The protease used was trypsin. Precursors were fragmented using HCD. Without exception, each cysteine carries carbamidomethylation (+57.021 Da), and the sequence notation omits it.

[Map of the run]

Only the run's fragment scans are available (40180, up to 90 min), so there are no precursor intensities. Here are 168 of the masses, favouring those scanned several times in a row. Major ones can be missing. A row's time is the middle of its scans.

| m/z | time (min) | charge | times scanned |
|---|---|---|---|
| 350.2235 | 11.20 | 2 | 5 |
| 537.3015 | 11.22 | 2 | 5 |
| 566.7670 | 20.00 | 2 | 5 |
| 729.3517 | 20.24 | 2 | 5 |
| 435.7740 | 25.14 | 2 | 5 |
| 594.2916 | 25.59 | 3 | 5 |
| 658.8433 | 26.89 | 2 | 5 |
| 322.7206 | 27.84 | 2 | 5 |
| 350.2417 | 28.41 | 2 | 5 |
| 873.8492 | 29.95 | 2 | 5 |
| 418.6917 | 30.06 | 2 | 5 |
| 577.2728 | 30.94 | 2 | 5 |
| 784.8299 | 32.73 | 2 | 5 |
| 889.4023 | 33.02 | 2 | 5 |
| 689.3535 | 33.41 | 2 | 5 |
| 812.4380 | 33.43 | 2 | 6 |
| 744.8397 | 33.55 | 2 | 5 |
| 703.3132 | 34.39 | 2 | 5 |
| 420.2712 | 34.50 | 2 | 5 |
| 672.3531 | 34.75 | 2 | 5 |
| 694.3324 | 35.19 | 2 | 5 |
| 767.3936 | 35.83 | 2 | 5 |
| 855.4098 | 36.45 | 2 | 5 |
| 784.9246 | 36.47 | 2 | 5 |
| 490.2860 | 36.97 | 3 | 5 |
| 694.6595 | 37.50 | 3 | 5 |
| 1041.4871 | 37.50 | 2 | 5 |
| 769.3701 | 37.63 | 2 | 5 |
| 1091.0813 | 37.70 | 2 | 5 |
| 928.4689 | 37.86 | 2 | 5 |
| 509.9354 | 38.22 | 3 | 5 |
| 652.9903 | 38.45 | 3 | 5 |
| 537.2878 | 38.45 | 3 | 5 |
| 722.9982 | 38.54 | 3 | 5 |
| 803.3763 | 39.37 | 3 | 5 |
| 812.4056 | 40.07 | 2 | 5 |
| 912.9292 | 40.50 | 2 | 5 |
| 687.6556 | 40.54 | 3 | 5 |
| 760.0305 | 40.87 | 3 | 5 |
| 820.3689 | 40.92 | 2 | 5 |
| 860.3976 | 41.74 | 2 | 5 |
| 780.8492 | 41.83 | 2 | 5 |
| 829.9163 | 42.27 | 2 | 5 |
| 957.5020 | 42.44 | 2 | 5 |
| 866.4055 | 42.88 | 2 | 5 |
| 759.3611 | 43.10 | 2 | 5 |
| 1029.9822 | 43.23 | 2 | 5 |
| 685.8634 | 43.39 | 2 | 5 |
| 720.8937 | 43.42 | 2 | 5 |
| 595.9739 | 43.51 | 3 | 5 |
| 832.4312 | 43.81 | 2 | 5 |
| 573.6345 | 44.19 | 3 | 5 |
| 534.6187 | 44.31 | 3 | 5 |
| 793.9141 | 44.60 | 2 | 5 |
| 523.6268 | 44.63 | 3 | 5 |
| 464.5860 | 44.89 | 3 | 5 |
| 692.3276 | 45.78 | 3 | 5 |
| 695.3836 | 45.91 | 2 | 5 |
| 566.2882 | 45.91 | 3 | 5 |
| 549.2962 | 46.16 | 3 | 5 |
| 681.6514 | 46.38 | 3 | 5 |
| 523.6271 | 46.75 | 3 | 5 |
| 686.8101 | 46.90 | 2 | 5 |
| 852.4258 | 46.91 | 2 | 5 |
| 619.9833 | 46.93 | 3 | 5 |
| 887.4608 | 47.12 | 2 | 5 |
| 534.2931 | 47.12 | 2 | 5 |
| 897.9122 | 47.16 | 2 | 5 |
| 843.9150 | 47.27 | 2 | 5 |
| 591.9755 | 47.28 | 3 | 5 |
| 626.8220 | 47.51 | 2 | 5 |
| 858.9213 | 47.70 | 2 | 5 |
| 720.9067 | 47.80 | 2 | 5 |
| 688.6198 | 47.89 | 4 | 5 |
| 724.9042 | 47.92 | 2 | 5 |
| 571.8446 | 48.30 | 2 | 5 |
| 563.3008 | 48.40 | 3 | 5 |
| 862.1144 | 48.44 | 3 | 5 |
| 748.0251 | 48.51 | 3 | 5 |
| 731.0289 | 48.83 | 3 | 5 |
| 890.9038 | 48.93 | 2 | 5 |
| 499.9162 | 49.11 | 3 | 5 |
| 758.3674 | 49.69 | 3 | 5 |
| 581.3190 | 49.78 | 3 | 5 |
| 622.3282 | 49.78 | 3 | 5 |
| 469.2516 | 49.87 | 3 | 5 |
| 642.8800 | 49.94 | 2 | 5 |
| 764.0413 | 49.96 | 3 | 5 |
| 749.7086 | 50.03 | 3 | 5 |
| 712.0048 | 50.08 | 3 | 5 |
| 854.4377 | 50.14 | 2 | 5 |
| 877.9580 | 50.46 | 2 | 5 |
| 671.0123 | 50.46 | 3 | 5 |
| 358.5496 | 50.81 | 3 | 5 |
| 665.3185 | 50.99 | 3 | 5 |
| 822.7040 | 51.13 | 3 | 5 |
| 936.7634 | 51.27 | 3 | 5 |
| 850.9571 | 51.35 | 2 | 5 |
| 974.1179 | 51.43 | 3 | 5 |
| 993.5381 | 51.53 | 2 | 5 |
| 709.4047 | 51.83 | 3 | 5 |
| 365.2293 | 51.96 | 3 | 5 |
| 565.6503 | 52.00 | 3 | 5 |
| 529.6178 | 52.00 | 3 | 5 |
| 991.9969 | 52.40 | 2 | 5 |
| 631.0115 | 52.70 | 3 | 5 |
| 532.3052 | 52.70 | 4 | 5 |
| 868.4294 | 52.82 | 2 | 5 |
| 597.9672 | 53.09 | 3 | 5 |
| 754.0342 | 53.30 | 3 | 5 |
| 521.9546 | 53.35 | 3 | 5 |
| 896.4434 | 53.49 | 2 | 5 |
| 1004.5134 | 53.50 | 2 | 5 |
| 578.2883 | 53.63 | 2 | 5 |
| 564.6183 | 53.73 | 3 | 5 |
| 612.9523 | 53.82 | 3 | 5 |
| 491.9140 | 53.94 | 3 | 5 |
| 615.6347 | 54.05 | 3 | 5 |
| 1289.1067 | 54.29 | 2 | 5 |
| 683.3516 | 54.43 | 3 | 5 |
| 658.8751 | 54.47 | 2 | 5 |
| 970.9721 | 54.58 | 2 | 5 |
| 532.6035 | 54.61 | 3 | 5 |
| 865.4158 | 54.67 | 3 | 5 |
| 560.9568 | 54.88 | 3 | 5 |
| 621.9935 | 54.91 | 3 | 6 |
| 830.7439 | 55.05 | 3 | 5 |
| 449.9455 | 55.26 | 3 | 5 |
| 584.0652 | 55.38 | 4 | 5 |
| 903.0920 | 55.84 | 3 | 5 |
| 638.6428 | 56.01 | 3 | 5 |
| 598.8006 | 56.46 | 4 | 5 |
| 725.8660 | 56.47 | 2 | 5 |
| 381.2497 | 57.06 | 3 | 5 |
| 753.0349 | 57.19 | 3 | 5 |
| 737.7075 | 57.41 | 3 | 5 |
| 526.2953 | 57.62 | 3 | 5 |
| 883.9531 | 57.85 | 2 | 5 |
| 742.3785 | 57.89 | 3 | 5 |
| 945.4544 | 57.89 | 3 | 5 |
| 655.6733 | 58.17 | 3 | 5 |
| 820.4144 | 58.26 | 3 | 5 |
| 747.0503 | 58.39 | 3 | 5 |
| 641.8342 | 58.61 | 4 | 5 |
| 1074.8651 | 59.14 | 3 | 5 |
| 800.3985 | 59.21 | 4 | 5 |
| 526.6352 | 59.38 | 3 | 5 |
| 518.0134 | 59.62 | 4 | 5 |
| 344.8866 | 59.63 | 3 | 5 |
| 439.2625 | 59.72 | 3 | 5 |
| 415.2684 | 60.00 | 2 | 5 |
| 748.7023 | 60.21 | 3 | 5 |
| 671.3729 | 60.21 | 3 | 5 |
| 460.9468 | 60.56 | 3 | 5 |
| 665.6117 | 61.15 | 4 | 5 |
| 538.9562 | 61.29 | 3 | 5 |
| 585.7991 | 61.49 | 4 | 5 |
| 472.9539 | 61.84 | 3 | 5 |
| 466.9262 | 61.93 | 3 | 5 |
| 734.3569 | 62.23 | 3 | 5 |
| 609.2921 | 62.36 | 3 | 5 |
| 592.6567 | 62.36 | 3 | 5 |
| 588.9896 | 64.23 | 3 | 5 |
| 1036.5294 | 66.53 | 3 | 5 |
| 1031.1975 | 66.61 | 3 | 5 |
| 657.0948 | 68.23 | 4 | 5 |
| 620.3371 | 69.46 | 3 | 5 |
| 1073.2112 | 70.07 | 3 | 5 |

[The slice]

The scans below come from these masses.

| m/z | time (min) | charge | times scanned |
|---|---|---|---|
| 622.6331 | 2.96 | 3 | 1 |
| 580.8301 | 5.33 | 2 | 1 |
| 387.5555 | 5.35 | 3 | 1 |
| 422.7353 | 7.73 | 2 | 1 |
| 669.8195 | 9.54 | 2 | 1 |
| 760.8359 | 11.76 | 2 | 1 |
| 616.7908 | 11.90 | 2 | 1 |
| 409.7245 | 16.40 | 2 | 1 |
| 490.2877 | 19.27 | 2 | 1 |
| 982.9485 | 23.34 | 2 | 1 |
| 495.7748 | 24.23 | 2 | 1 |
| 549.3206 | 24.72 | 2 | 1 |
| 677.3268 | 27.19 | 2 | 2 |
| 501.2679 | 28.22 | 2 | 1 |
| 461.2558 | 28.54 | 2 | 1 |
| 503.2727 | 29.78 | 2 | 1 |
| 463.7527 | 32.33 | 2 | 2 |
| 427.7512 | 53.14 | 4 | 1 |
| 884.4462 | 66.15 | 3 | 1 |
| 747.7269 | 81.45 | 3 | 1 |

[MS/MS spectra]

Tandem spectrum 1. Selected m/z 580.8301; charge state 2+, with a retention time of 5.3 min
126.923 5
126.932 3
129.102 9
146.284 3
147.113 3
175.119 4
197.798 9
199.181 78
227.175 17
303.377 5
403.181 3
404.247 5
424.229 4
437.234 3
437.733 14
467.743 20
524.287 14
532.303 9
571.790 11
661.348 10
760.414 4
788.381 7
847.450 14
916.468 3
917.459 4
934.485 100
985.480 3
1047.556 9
Candidate sequences: {"IISSVEQKEK": "99%"}
Matched peaks: y1-H2O+ 129.102; y1+ 147.113; a2+ 199.181; b2+ 227.175; int SSVE 403.181; y3+ 404.247; y7++ 424.229; y8++ 467.743; y9++ 524.287; y4+ 532.303; y5+ 661.348; y6+ 760.414; y7+ 847.450; y8-H2O+ 916.468; y8-NH3+ 917.459; y8+ 934.485; y9+ 1047.556

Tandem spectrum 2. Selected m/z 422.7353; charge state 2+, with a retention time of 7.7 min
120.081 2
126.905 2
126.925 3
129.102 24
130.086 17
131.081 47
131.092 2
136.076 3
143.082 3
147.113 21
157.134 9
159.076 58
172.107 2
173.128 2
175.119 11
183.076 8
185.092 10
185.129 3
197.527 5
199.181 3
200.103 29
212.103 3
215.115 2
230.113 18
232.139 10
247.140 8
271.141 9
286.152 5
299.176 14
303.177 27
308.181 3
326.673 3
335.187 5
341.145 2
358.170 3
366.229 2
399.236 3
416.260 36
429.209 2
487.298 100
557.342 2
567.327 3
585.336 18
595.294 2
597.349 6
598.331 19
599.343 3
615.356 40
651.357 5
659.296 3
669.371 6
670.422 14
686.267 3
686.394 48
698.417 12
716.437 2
Candidate sequences: {"SAAQALAGR": "99%"}
Matched peaks: a2+ 131.081; int AA 143.082; int AL-CO 157.134; b2+ 159.076; int AQ-CO 172.107; y1+ 175.119; int AL 185.129; int AQ 200.103; b3-H2O+ 212.103; y2-NH3+ 215.115; b3+ 230.113; y2+ 232.139; int AAQ 271.141; y3-NH3+ 286.152; y3+ 303.177; y6++ 308.181; y7-NH3++ 335.187; b4-NH3+ 341.145; b4+ 358.170; y4-NH3+ 399.236; y4+ 416.260; b5+ 429.209; y5+ 487.298; y6-NH3+ 598.331; y6+ 615.356; y7-NH3+ 669.371; y7+ 686.394

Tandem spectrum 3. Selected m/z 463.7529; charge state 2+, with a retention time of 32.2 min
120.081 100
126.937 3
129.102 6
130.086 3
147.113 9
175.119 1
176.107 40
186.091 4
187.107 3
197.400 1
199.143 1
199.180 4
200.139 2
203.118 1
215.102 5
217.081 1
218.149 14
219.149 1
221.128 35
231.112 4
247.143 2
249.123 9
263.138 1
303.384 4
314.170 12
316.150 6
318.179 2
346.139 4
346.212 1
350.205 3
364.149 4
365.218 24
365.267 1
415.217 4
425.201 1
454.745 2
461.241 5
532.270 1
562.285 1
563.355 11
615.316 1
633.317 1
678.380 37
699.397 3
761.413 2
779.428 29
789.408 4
Candidate sequences: {"FTDVVFAK": "99%"}
Matched peaks: Imm-F 120.081; y1-H2O+ 129.102; y1-NH3+ 130.086; y1+ 147.113; int DV-CO 187.107; int VV 199.143; y2-H2O+ 200.139; int DV 215.102; int TD 217.081; y2+ 218.149; int VF-CO 219.149; a2+ 221.128; b2-H2O+ 231.112; int VF 247.143; b2+ 249.123; int DVV 314.170; int TDV 316.150; int VFA 318.179; b3-H2O+ 346.139; int VVF 346.212; b3+ 364.149; y3+ 365.218; int TDVV 415.217; parent-H2O++ 454.745; int DVVF 461.241; b5+ 562.285; y5+ 563.355; y6+ 678.380; y7-H2O+ 761.413; y7+ 779.428

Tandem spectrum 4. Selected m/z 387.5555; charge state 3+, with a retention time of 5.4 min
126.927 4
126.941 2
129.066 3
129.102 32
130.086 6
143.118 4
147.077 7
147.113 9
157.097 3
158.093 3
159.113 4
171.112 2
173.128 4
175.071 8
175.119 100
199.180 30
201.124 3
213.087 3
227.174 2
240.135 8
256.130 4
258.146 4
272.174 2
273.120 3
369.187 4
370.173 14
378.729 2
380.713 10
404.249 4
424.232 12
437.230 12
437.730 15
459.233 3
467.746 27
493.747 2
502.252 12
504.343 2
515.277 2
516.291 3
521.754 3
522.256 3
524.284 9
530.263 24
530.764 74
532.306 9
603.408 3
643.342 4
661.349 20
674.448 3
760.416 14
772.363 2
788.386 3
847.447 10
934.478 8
The same neutral mass as scan 1, in a different charge state and at about the same time. The peaks in common include that scan's y4+, y5+, y6+, y7+, y7++, y8+, y8++ and y9++.
Candidate sequences: {"IISSVEQKEK": "99%"}
Matched peaks: y1-H2O+ 129.102; y1-NH3+ 130.086; y1+ 147.113; a2+ 199.180; b2+ 227.174; y2-H2O+ 258.146; y6++ 380.713; y3+ 404.249; y7++ 424.232; y8-NH3++ 459.233; y8++ 467.746; y4-NH3+ 515.277; y9++ 524.284; y4+ 532.306; y5-H2O+ 643.342; y5+ 661.349; y6+ 760.416; y7+ 847.447; y8+ 934.478

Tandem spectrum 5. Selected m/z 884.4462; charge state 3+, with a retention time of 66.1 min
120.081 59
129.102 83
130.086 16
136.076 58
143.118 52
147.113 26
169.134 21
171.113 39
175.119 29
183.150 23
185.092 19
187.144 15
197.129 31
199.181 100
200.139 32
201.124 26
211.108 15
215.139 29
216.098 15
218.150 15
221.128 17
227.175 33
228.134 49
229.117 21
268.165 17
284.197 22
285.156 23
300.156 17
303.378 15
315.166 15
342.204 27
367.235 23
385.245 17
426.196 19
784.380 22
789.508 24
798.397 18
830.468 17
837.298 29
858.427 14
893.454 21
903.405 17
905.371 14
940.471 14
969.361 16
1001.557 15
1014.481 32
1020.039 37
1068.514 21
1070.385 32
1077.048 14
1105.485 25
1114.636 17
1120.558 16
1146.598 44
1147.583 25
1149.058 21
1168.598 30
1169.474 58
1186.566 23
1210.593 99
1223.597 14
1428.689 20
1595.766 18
Candidate sequences: {"NLSPVITEEKLQ(deam)EEFGQFGTVER": "30%"}
Matched peaks: Imm-F 120.081; y1+ 175.119; a2+ 200.139; b2-NH3+ 211.108; b2+ 228.134; b3+ 315.166; y8+ 893.454; y17++ 1014.481; y19++ 1120.558

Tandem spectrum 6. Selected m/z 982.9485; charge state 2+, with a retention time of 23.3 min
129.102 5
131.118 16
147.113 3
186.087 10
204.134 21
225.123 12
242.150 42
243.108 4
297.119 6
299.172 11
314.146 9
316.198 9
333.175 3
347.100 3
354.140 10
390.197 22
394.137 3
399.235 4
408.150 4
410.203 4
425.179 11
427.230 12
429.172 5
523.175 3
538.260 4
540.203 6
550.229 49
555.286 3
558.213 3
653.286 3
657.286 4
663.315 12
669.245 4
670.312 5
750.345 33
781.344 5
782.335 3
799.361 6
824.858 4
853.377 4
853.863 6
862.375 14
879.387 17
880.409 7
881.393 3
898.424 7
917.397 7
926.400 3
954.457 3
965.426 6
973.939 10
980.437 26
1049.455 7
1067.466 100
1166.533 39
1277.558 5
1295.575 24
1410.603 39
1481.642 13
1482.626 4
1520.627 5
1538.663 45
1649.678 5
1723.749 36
Candidate sequences: {"LQGQGADEVSTESICGEGK": "99%"}
Matched peaks: y1-H2O+ 129.102; y1+ 147.113; int QG 186.087; y2+ 204.134; b2-NH3+ 225.123; b2+ 242.150; int GQG 243.108; b3+ 299.172; int QGQ 314.146; y3+ 333.175; int CGE 347.100; y4+ 390.197; a4+ 399.235; b4-NH3+ 410.203; b4+ 427.230; b6-NH3+ 538.260; y5+ 550.229; b6+ 555.286; b7-NH3+ 653.286; y6+ 663.315; b7+ 670.312; y7+ 750.345; b8-H2O+ 781.344; b8-NH3+ 782.335; b8+ 799.361; y16-H2O++ 824.858; y17-H2O++ 853.377; y17-NH3++ 853.863; y17++ 862.375; y8+ 879.387; b9-H2O+ 880.409; b9-NH3+ 881.393; b9+ 898.424; y18-H2O++ 917.397; y18++ 926.400; parent-H2O++ 973.939; y9+ 980.437; y10-H2O+ 1049.455; y10+ 1067.466; y11+ 1166.533; y12-H2O+ 1277.558; y12+ 1295.575; y13+ 1410.603; y14+ 1481.642; y15+ 1538.663; y17+ 1723.749

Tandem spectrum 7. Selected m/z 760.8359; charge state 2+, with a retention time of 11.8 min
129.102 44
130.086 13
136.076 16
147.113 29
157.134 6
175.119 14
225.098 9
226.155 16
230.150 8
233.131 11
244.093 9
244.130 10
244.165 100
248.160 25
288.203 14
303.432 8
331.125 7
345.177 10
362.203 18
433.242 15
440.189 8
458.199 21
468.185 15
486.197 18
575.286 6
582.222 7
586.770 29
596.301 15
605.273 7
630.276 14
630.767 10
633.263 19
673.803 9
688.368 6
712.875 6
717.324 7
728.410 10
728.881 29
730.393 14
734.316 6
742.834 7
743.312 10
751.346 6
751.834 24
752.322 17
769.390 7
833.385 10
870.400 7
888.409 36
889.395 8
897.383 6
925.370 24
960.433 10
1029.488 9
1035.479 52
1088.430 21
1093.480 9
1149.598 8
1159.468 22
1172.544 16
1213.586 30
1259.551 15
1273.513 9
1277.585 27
Candidate sequences: {"SSSSHFEYYANTK": "99%"}
Matched peaks: y1-H2O+ 129.102; y1-NH3+ 130.086; Imm-Y 136.076; y1+ 147.113; int SH 225.098; y2-H2O+ 230.150; b3-H2O+ 244.093; y2+ 248.160; b4-H2O+ 331.125; y3-NH3+ 345.177; y3+ 362.203; y4+ 433.242; a5+ 458.199; b5-H2O+ 468.185; b5+ 486.197; y9++ 586.770; y5+ 596.301; b6+ 633.263; y11++ 673.803; y12++ 717.324; parent-H2O++ 751.834; parent-NH3++ 752.322; y7-H2O+ 870.400; y7+ 888.409; b8+ 925.370; y8+ 1035.479; b9+ 1088.430; b10+ 1159.468; y9+ 1172.544; b11+ 1273.513

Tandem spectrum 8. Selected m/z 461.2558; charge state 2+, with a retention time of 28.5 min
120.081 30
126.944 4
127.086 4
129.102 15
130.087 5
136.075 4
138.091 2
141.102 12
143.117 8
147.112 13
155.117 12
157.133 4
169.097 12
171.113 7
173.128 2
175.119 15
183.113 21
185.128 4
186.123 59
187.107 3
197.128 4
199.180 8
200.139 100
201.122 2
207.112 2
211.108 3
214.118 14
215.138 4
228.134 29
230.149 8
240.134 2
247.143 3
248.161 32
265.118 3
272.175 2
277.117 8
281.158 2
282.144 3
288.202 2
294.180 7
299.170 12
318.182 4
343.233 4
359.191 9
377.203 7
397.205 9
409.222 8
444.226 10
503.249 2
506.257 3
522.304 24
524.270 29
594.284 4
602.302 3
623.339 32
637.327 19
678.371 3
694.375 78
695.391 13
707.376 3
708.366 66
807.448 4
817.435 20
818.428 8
Candidate sequences: {"NLAVFETK": "99%"}
Matched peaks: Imm-F 120.081; y1-H2O+ 129.102; y1-NH3+ 130.087; int AV-CO 143.117; y1+ 147.112; int LA-CO 157.133; int AV 171.113; int LA 185.128; a2+ 200.139; b2-NH3+ 211.108; b2+ 228.134; y2-H2O+ 230.149; int VF 247.143; y2+ 248.161; int FE 277.117; b3-H2O+ 281.158; b3-NH3+ 282.144; b3+ 299.170; int AVF 318.182; y3-H2O+ 359.191; y3+ 377.203; y4-H2O+ 506.257; y4+ 524.270; y5+ 623.339; y6+ 694.375

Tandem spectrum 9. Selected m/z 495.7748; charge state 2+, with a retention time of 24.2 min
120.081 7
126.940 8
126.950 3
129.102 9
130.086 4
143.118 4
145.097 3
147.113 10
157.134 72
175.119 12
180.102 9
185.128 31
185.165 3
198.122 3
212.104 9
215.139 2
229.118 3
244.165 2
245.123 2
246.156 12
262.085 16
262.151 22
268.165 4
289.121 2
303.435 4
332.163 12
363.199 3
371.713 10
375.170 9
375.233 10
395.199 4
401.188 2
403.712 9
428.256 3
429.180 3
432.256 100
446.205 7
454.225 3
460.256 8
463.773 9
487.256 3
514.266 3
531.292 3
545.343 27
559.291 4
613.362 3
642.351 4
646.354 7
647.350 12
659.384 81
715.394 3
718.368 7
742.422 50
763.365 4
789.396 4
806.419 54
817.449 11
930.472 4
Candidate sequences: {"ALM(ox)NLGISR": "99%"}
Matched peaks: a2+ 157.134; y1+ 175.119; b2+ 185.128; y2-NH3+ 245.123; int M(ox)N 262.085; y2+ 262.151; b3-CH4SO+ 268.165; b3+ 332.163; y7-CH4SO++ 371.713; int LM(ox)N 375.170; y3+ 375.233; y7-NH3++ 395.199; y7++ 403.712; y8-CH4SO++ 428.256; b4-NH3+ 429.180; y4+ 432.256; b4+ 446.205; y8++ 460.256; parent-CH4SO++ 463.773; parent-NH3++ 487.256; a5+ 531.292; y5+ 545.343; b5+ 559.291; y6-NH3+ 642.351; y6+ 659.384; y7-CH4SO+ 742.422; y7-NH3+ 789.396; y7+ 806.419

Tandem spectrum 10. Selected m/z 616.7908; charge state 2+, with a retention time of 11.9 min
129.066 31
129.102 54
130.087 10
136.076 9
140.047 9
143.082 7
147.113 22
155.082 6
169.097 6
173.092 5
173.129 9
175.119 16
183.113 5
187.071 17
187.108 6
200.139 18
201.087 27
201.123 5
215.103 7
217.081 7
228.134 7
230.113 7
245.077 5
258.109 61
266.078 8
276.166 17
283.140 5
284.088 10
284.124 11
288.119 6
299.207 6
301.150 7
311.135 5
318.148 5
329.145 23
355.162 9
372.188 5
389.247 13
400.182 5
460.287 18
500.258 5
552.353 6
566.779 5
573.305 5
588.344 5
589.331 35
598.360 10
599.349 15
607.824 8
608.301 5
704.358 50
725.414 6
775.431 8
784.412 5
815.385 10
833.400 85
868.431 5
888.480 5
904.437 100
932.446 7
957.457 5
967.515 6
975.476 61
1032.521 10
Candidate sequences: {"AGEAAEDEAITR": "99%"}
Matched peaks: b2+ 129.066; int AA 143.082; int EA-CO 173.092; y1+ 175.119; int GE 187.071; int EA 201.087; int ED-CO 217.081; a3+ 230.113; int ED 245.077; b3+ 258.109; y2+ 276.166; a4+ 301.150; b4-H2O+ 311.135; b4+ 329.145; a5+ 372.188; y3+ 389.247; b5+ 400.182; y4+ 460.287; y5+ 589.331; y6+ 704.358; y7-H2O+ 815.385; y7+ 833.400; y8+ 904.437; y9-H2O+ 957.457; y9+ 975.476

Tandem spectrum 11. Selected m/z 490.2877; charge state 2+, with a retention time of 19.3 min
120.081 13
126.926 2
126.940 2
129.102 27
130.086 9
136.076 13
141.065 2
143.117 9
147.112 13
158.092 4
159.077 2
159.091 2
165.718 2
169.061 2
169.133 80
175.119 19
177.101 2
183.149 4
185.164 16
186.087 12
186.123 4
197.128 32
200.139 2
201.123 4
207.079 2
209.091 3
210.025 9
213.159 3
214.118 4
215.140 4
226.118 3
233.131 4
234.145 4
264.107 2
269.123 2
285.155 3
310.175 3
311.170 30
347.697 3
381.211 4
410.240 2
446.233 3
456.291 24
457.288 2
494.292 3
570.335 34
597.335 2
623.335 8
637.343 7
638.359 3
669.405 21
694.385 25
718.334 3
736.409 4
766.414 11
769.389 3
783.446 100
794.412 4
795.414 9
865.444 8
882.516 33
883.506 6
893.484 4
Candidate sequences: {"PVNVNPAIR": "99%"}
Matched peaks: y1-NH3+ 158.092; a2+ 169.133; y1+ 175.119; int VN-CO 186.123; b2+ 197.128; int VN 214.118; b3+ 311.170; b4+ 410.240; y4+ 456.291; y5+ 570.335; y6+ 669.405; y7-NH3+ 766.414; y7+ 783.446; y8+ 882.516

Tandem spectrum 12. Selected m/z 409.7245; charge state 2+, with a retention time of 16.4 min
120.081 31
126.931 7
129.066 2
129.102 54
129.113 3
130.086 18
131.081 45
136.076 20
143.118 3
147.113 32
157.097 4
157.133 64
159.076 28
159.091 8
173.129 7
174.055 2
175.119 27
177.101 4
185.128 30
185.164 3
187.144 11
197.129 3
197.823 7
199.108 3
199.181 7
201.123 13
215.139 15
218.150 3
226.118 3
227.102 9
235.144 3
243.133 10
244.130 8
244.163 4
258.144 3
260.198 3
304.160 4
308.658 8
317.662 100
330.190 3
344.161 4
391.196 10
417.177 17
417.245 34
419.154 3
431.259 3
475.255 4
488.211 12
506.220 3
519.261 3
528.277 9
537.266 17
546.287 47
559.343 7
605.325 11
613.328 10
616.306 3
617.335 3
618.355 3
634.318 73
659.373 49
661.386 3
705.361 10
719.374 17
Candidate sequences: {"SALEIER picked at isotope +1": "95%"}
Matched peaks: Imm-R 129.113; a2+ 131.081; b2+ 159.076; y1+ 175.119; a3+ 244.163; y2+ 304.160; y5++ 330.190; y3+ 417.245; y4-H2O+ 528.277; y4+ 546.287; y5+ 659.373

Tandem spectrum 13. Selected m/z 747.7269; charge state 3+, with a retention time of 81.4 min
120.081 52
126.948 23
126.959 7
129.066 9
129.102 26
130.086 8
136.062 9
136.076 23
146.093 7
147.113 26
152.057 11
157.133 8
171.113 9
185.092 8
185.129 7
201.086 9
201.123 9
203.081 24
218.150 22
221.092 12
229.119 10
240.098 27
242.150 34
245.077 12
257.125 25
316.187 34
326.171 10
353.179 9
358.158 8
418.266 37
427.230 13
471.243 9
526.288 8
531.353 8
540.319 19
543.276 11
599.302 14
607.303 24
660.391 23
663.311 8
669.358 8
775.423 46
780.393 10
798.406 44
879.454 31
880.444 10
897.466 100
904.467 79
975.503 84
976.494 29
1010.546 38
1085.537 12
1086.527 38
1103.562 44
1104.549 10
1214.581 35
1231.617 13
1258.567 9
Candidate sequences: {"LGAGQIEEVIQQAEDELSLAK": "99%"}
Matched peaks: int GA 129.066; y1-H2O+ 129.102; y1-NH3+ 130.086; y1+ 147.113; int LA-CO 157.133; b2+ 171.113; int LA 185.129; int AE 201.086; y2-NH3+ 201.123; y2+ 218.150; int EV 229.119; b3+ 242.150; int ED 245.077; int QQ 257.125; int EEV 358.158; y4+ 418.266; b5+ 427.230; int IEEV 471.243; y5+ 531.353; b6+ 540.319; y10-H2O++ 543.276; y11-H2O++ 607.303; y6+ 660.391; b7+ 669.358; y7+ 775.423; b8-H2O+ 780.393; b8+ 798.406; b9-H2O+ 879.454; b9-NH3+ 880.444; b9+ 897.466; y8+ 904.467; y9+ 975.503; b10+ 1010.546; y10-H2O+ 1085.537; y10-NH3+ 1086.527; y10+ 1103.562; y11-NH3+ 1214.581; y11+ 1231.617

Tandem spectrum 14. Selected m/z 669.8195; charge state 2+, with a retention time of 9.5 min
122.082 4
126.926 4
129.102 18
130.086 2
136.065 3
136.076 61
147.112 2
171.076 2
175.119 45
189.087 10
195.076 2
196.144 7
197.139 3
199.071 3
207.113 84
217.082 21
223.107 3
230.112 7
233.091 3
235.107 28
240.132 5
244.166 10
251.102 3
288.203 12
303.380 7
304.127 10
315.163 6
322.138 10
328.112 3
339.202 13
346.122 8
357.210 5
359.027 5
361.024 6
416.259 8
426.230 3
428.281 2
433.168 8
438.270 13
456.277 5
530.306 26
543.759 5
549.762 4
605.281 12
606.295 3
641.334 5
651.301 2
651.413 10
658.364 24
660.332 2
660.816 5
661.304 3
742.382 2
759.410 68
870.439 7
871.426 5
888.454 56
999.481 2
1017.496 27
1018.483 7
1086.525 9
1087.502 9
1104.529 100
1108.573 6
Candidate sequences: {"AYSEETQNQIR": "99%"}
Matched peaks: Imm-Y 136.076; y1+ 175.119; int SE-CO 189.087; int SE-H2O 199.071; a2+ 207.113; int SE 217.082; int YS-CO 223.107; int TQ 230.112; int YS-H2O 233.091; b2+ 235.107; int YS 251.102; y2+ 288.203; b3-H2O+ 304.127; b3+ 322.138; int SEE-H2O 328.112; int SEE 346.122; y3+ 416.259; b4-H2O+ 433.168; y4+ 530.306; y9-H2O++ 543.759; y5-NH3+ 641.334; y5+ 658.364; parent-H2O++ 660.816; parent-NH3++ 661.304; y6-NH3+ 742.382; y6+ 759.410; y7-H2O+ 870.439; y7-NH3+ 871.426; y7+ 888.454; y8-H2O+ 999.481; y8+ 1017.496; y9-H2O+ 1086.525; y9-NH3+ 1087.502; y9+ 1104.529

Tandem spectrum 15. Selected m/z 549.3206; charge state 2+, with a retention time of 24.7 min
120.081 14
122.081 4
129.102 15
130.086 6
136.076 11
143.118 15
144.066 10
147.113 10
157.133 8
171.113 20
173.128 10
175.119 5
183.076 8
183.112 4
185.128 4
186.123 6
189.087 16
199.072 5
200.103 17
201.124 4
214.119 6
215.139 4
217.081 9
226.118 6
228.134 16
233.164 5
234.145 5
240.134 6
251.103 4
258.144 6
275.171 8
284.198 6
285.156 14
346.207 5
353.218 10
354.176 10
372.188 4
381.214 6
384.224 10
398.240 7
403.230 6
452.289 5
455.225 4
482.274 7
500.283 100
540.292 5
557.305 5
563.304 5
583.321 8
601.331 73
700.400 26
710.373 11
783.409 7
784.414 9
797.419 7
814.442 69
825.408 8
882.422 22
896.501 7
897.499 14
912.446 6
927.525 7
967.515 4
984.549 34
Candidate sequences: {"IGINVTPGAQK": "99%"}
Matched peaks: y1-H2O+ 129.102; y1-NH3+ 130.086; a2+ 143.118; y1+ 147.113; b2+ 171.113; int VT-CO 173.128; int VT-H2O 183.112; int NV-CO 186.123; int AQ 200.103; int VT 201.124; int NV 214.119; int PGA 226.118; int IN 228.134; y2-NH3+ 258.144; y2+ 275.171; b3+ 284.198; int GIN 285.156; y3+ 346.207; int PGAQ 354.176; b4-NH3+ 381.214; int GINV 384.224; b4+ 398.240; y4+ 403.230; y5+ 500.283; y6-H2O+ 583.321; y6+ 601.331; y7+ 700.400; y8-NH3+ 797.419; y8+ 814.442; y9+ 927.525; y10-NH3+ 967.515; y10+ 984.549

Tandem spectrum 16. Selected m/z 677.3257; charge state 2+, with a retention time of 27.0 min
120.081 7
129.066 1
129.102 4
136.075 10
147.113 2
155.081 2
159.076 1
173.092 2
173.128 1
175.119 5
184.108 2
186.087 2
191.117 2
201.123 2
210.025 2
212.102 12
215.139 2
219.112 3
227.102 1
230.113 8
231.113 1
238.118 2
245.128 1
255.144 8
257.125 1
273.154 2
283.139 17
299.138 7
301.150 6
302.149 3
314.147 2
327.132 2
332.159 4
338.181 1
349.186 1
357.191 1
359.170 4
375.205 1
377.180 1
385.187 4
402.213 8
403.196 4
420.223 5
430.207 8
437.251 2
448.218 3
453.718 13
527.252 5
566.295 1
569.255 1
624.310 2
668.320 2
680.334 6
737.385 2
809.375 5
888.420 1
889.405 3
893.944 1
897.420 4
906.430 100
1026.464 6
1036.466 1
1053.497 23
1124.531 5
Candidate sequences: {"AGTAFPENEVYR": "99%"}
Matched peaks: Imm-F 120.081; b2+ 129.066; Imm-Y 136.075; int TA-H2O 155.081; int GT 159.076; int TA 173.092; y1+ 175.119; int AF-CO 191.117; b3-H2O+ 212.102; int AF 219.112; int PE 227.102; b3+ 230.113; b3+ iso1 231.113; int FP 245.128; a4+ 273.154; b4-H2O+ 283.139; b4+ 301.150; y2+ 338.181; int GTAF 377.180; y3-NH3+ 420.223; b5-H2O+ 430.207; y3+ 437.251; b5+ 448.218; y7++ 453.718; y8++ 527.252; y4+ 566.295; int PENEV 569.255; parent-H2O++ 668.320; y5+ 680.334; y6+ 809.375; y7-H2O+ 888.420; y7-NH3+ 889.405; y7+ 906.430; y8-NH3+ 1036.466; y8+ 1053.497; y9+ 1124.531

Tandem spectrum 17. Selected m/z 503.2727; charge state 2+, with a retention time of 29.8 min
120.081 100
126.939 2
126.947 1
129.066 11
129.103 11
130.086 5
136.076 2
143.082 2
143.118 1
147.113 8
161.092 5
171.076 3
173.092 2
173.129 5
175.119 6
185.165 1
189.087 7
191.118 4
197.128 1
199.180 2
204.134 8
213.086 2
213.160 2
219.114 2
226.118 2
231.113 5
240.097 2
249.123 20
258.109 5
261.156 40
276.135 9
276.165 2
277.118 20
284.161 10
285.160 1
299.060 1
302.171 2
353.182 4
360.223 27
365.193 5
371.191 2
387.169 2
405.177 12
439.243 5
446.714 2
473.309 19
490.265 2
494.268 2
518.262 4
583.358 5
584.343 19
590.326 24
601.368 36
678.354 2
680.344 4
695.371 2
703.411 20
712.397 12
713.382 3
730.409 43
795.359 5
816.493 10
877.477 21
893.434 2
Candidate sequences: {"GAFEQIVGGK": "99%"}
Matched peaks: Imm-F 120.081; b2+ 129.066; y1-H2O+ 129.103; y1-NH3+ 130.086; y1+ 147.113; int IV-CO 185.165; int AF-CO 191.118; y2+ 204.134; int IV 213.160; int AF 219.114; int EQ-H2O 240.097; int FE-CO 249.123; int EQ 258.109; y3+ 261.156; b3+ 276.135; int FE 277.118; int EQI-H2O 353.182; y4+ 360.223; int EQI 371.191; b4-H2O+ 387.169; b4+ 405.177; y8++ 439.243; y5+ 473.309; parent-H2O++ 494.268; int FEQI 518.262; y6-NH3+ 584.343; y6+ 601.368; y7-H2O+ 712.397; y7-NH3+ 713.382; y7+ 730.409; y8+ 877.477

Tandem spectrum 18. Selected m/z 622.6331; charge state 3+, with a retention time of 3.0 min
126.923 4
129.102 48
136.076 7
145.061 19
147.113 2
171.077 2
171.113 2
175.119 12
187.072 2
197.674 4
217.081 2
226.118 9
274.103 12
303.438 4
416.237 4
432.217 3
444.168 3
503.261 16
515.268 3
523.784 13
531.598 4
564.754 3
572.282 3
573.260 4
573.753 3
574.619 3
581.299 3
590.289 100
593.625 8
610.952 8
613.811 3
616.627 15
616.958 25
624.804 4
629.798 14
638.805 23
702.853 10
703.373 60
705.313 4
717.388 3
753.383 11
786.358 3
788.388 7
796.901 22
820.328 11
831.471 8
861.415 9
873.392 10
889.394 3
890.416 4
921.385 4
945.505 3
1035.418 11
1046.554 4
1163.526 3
Candidate sequences: {"SGESTKDDTNKLSAQER": "99%"}
Matched peaks: b2+ 145.061; y1+ 175.119; int GE 187.072; int ES 217.081; b3+ 274.103; y7++ 416.237; y3+ 432.217; b5-H2O+ 444.168; y4+ 503.261; y9-NH3++ 515.268; y9++ 523.784; y14+++ 531.598; y5-H2O+ 572.282; b6-NH3+ 573.260; b11-NH3++ 573.753; y15+++ 574.619; y10++ 581.299; b6+ 590.289; y16+++ 593.625; parent-H2O+++ 616.627; parent-NH3+++ 616.958; b12-H2O++ 629.798; b12++ 638.805; y12++ 702.853; y6+ 703.373; b7+ 705.313; y13++ 753.383; y14-NH3++ 788.388; y14++ 796.901; b8+ 820.328; y7+ 831.471; y15++ 861.415; b9+ 921.385; y8+ 945.505; b10+ 1035.418; y9+ 1046.554; b11+ 1163.526

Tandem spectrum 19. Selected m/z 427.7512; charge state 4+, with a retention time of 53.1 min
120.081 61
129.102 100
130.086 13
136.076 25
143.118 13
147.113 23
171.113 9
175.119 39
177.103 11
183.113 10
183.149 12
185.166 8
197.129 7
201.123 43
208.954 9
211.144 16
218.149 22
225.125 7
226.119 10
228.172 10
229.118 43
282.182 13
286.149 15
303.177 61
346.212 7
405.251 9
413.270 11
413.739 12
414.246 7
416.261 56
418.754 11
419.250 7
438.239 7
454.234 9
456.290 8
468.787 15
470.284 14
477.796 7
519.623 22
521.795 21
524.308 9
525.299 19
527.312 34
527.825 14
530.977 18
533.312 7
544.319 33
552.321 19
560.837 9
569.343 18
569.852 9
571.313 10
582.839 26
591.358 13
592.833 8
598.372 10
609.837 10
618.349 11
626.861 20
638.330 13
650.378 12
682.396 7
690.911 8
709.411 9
Candidate sequences: {"VEVKDVRLPQQLQR": "99%"}
Matched peaks: y1+ 175.119; a2+ 201.123; b2+ 229.118; y2-NH3+ 286.149; y2+ 303.177; b9+++ 346.212; b7++ 413.739; y3+ 416.261; b8++ 470.284; y4+ 544.319; y9-NH3++ 560.837; y9++ 569.343; b5+ 571.313; b10++ 582.839; y10-NH3++ 618.349; y10++ 626.861; y11-NH3++ 682.396; y11++ 690.911

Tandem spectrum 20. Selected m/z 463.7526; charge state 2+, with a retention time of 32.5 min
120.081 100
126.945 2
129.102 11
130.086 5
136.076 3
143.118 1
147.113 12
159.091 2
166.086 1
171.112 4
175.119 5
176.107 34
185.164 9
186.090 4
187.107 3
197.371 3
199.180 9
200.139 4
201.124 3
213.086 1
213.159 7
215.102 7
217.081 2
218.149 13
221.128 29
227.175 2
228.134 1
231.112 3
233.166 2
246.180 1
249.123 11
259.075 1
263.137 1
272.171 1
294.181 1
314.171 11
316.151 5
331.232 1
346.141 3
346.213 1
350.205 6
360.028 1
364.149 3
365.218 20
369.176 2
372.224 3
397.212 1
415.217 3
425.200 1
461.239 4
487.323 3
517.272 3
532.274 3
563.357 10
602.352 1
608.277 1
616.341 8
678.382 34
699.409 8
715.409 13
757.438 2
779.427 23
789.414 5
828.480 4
The same precursor as scan 3 and at about the same time. Shared peaks include scan 3's b2+, b3+, y1+, y2+, y3+, y5+, y6+ and y7+.
Candidate sequences: {"FTDVVFAK": "99%"}
Matched peaks: Imm-F 120.081; y1-H2O+ 129.102; y1-NH3+ 130.086; y1+ 147.113; int DV-CO 187.107; y2-H2O+ 200.139; y2-NH3+ 201.124; int DV 215.102; int TD 217.081; y2+ 218.149; a2+ 221.128; b2-H2O+ 231.112; b2+ 249.123; int DVV 314.171; int TDV 316.151; b3-H2O+ 346.141; int VVF 346.213; b3+ 364.149; y3+ 365.218; int TDVV 415.217; int DVVF 461.239; y5+ 563.357; y6+ 678.382; y7+ 779.427

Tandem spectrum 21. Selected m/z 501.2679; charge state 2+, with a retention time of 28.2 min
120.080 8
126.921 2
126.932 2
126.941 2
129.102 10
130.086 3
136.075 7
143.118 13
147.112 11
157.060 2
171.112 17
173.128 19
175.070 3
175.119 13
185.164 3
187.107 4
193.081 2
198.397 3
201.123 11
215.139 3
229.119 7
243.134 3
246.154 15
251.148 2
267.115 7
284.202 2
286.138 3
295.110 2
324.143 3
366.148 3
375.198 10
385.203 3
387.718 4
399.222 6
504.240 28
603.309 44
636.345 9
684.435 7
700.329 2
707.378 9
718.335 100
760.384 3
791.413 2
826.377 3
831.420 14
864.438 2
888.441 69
Candidate sequences: {"LGIDVEEAR": "99%"}
Matched peaks: a2+ 143.118; b2+ 171.112; y1+ 175.119; int ID-CO 201.123; int ID 229.119; y2+ 246.154; int GID 286.138; y3+ 375.198; b4+ 399.222; y4+ 504.240; y5+ 603.309; y6-H2O+ 700.329; y6+ 718.335; y7+ 831.420; y8+ 888.441

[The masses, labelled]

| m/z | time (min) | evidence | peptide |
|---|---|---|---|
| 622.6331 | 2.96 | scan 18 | SGESTKDDTNKLSAQER |
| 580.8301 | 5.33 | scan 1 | IISSVEQKEK |
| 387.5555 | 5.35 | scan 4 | IISSVEQKEK |
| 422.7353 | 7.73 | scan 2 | SAAQALAGR |
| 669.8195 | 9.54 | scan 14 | AYSEETQNQIR |
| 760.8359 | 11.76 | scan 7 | SSSSHFEYYANTK |
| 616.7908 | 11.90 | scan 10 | AGEAAEDEAITR |
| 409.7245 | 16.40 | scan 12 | SALEIER picked at isotope +1 |
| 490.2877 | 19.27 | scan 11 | PVNVNPAIR |
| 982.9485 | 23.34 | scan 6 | LQGQGADEVSTESICGEGK |
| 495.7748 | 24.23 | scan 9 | ALM(ox)NLGISR |
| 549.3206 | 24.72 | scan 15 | IGINVTPGAQK |
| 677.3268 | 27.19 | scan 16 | AGTAFPENEVYR |
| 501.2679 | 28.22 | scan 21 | LGIDVEEAR |
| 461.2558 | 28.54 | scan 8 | NLAVFETK |
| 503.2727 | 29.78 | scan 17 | GAFEQIVGGK |
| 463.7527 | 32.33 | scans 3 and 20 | FTDVVFAK |
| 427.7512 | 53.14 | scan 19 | VEVKDVRLPQQLQR |
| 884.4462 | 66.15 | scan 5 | NLSPVITEEKLQ(deam)EEFGQFGTVER (only a guess) |
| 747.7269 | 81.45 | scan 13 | LGAGQIEEVIQQAEDELSLAK |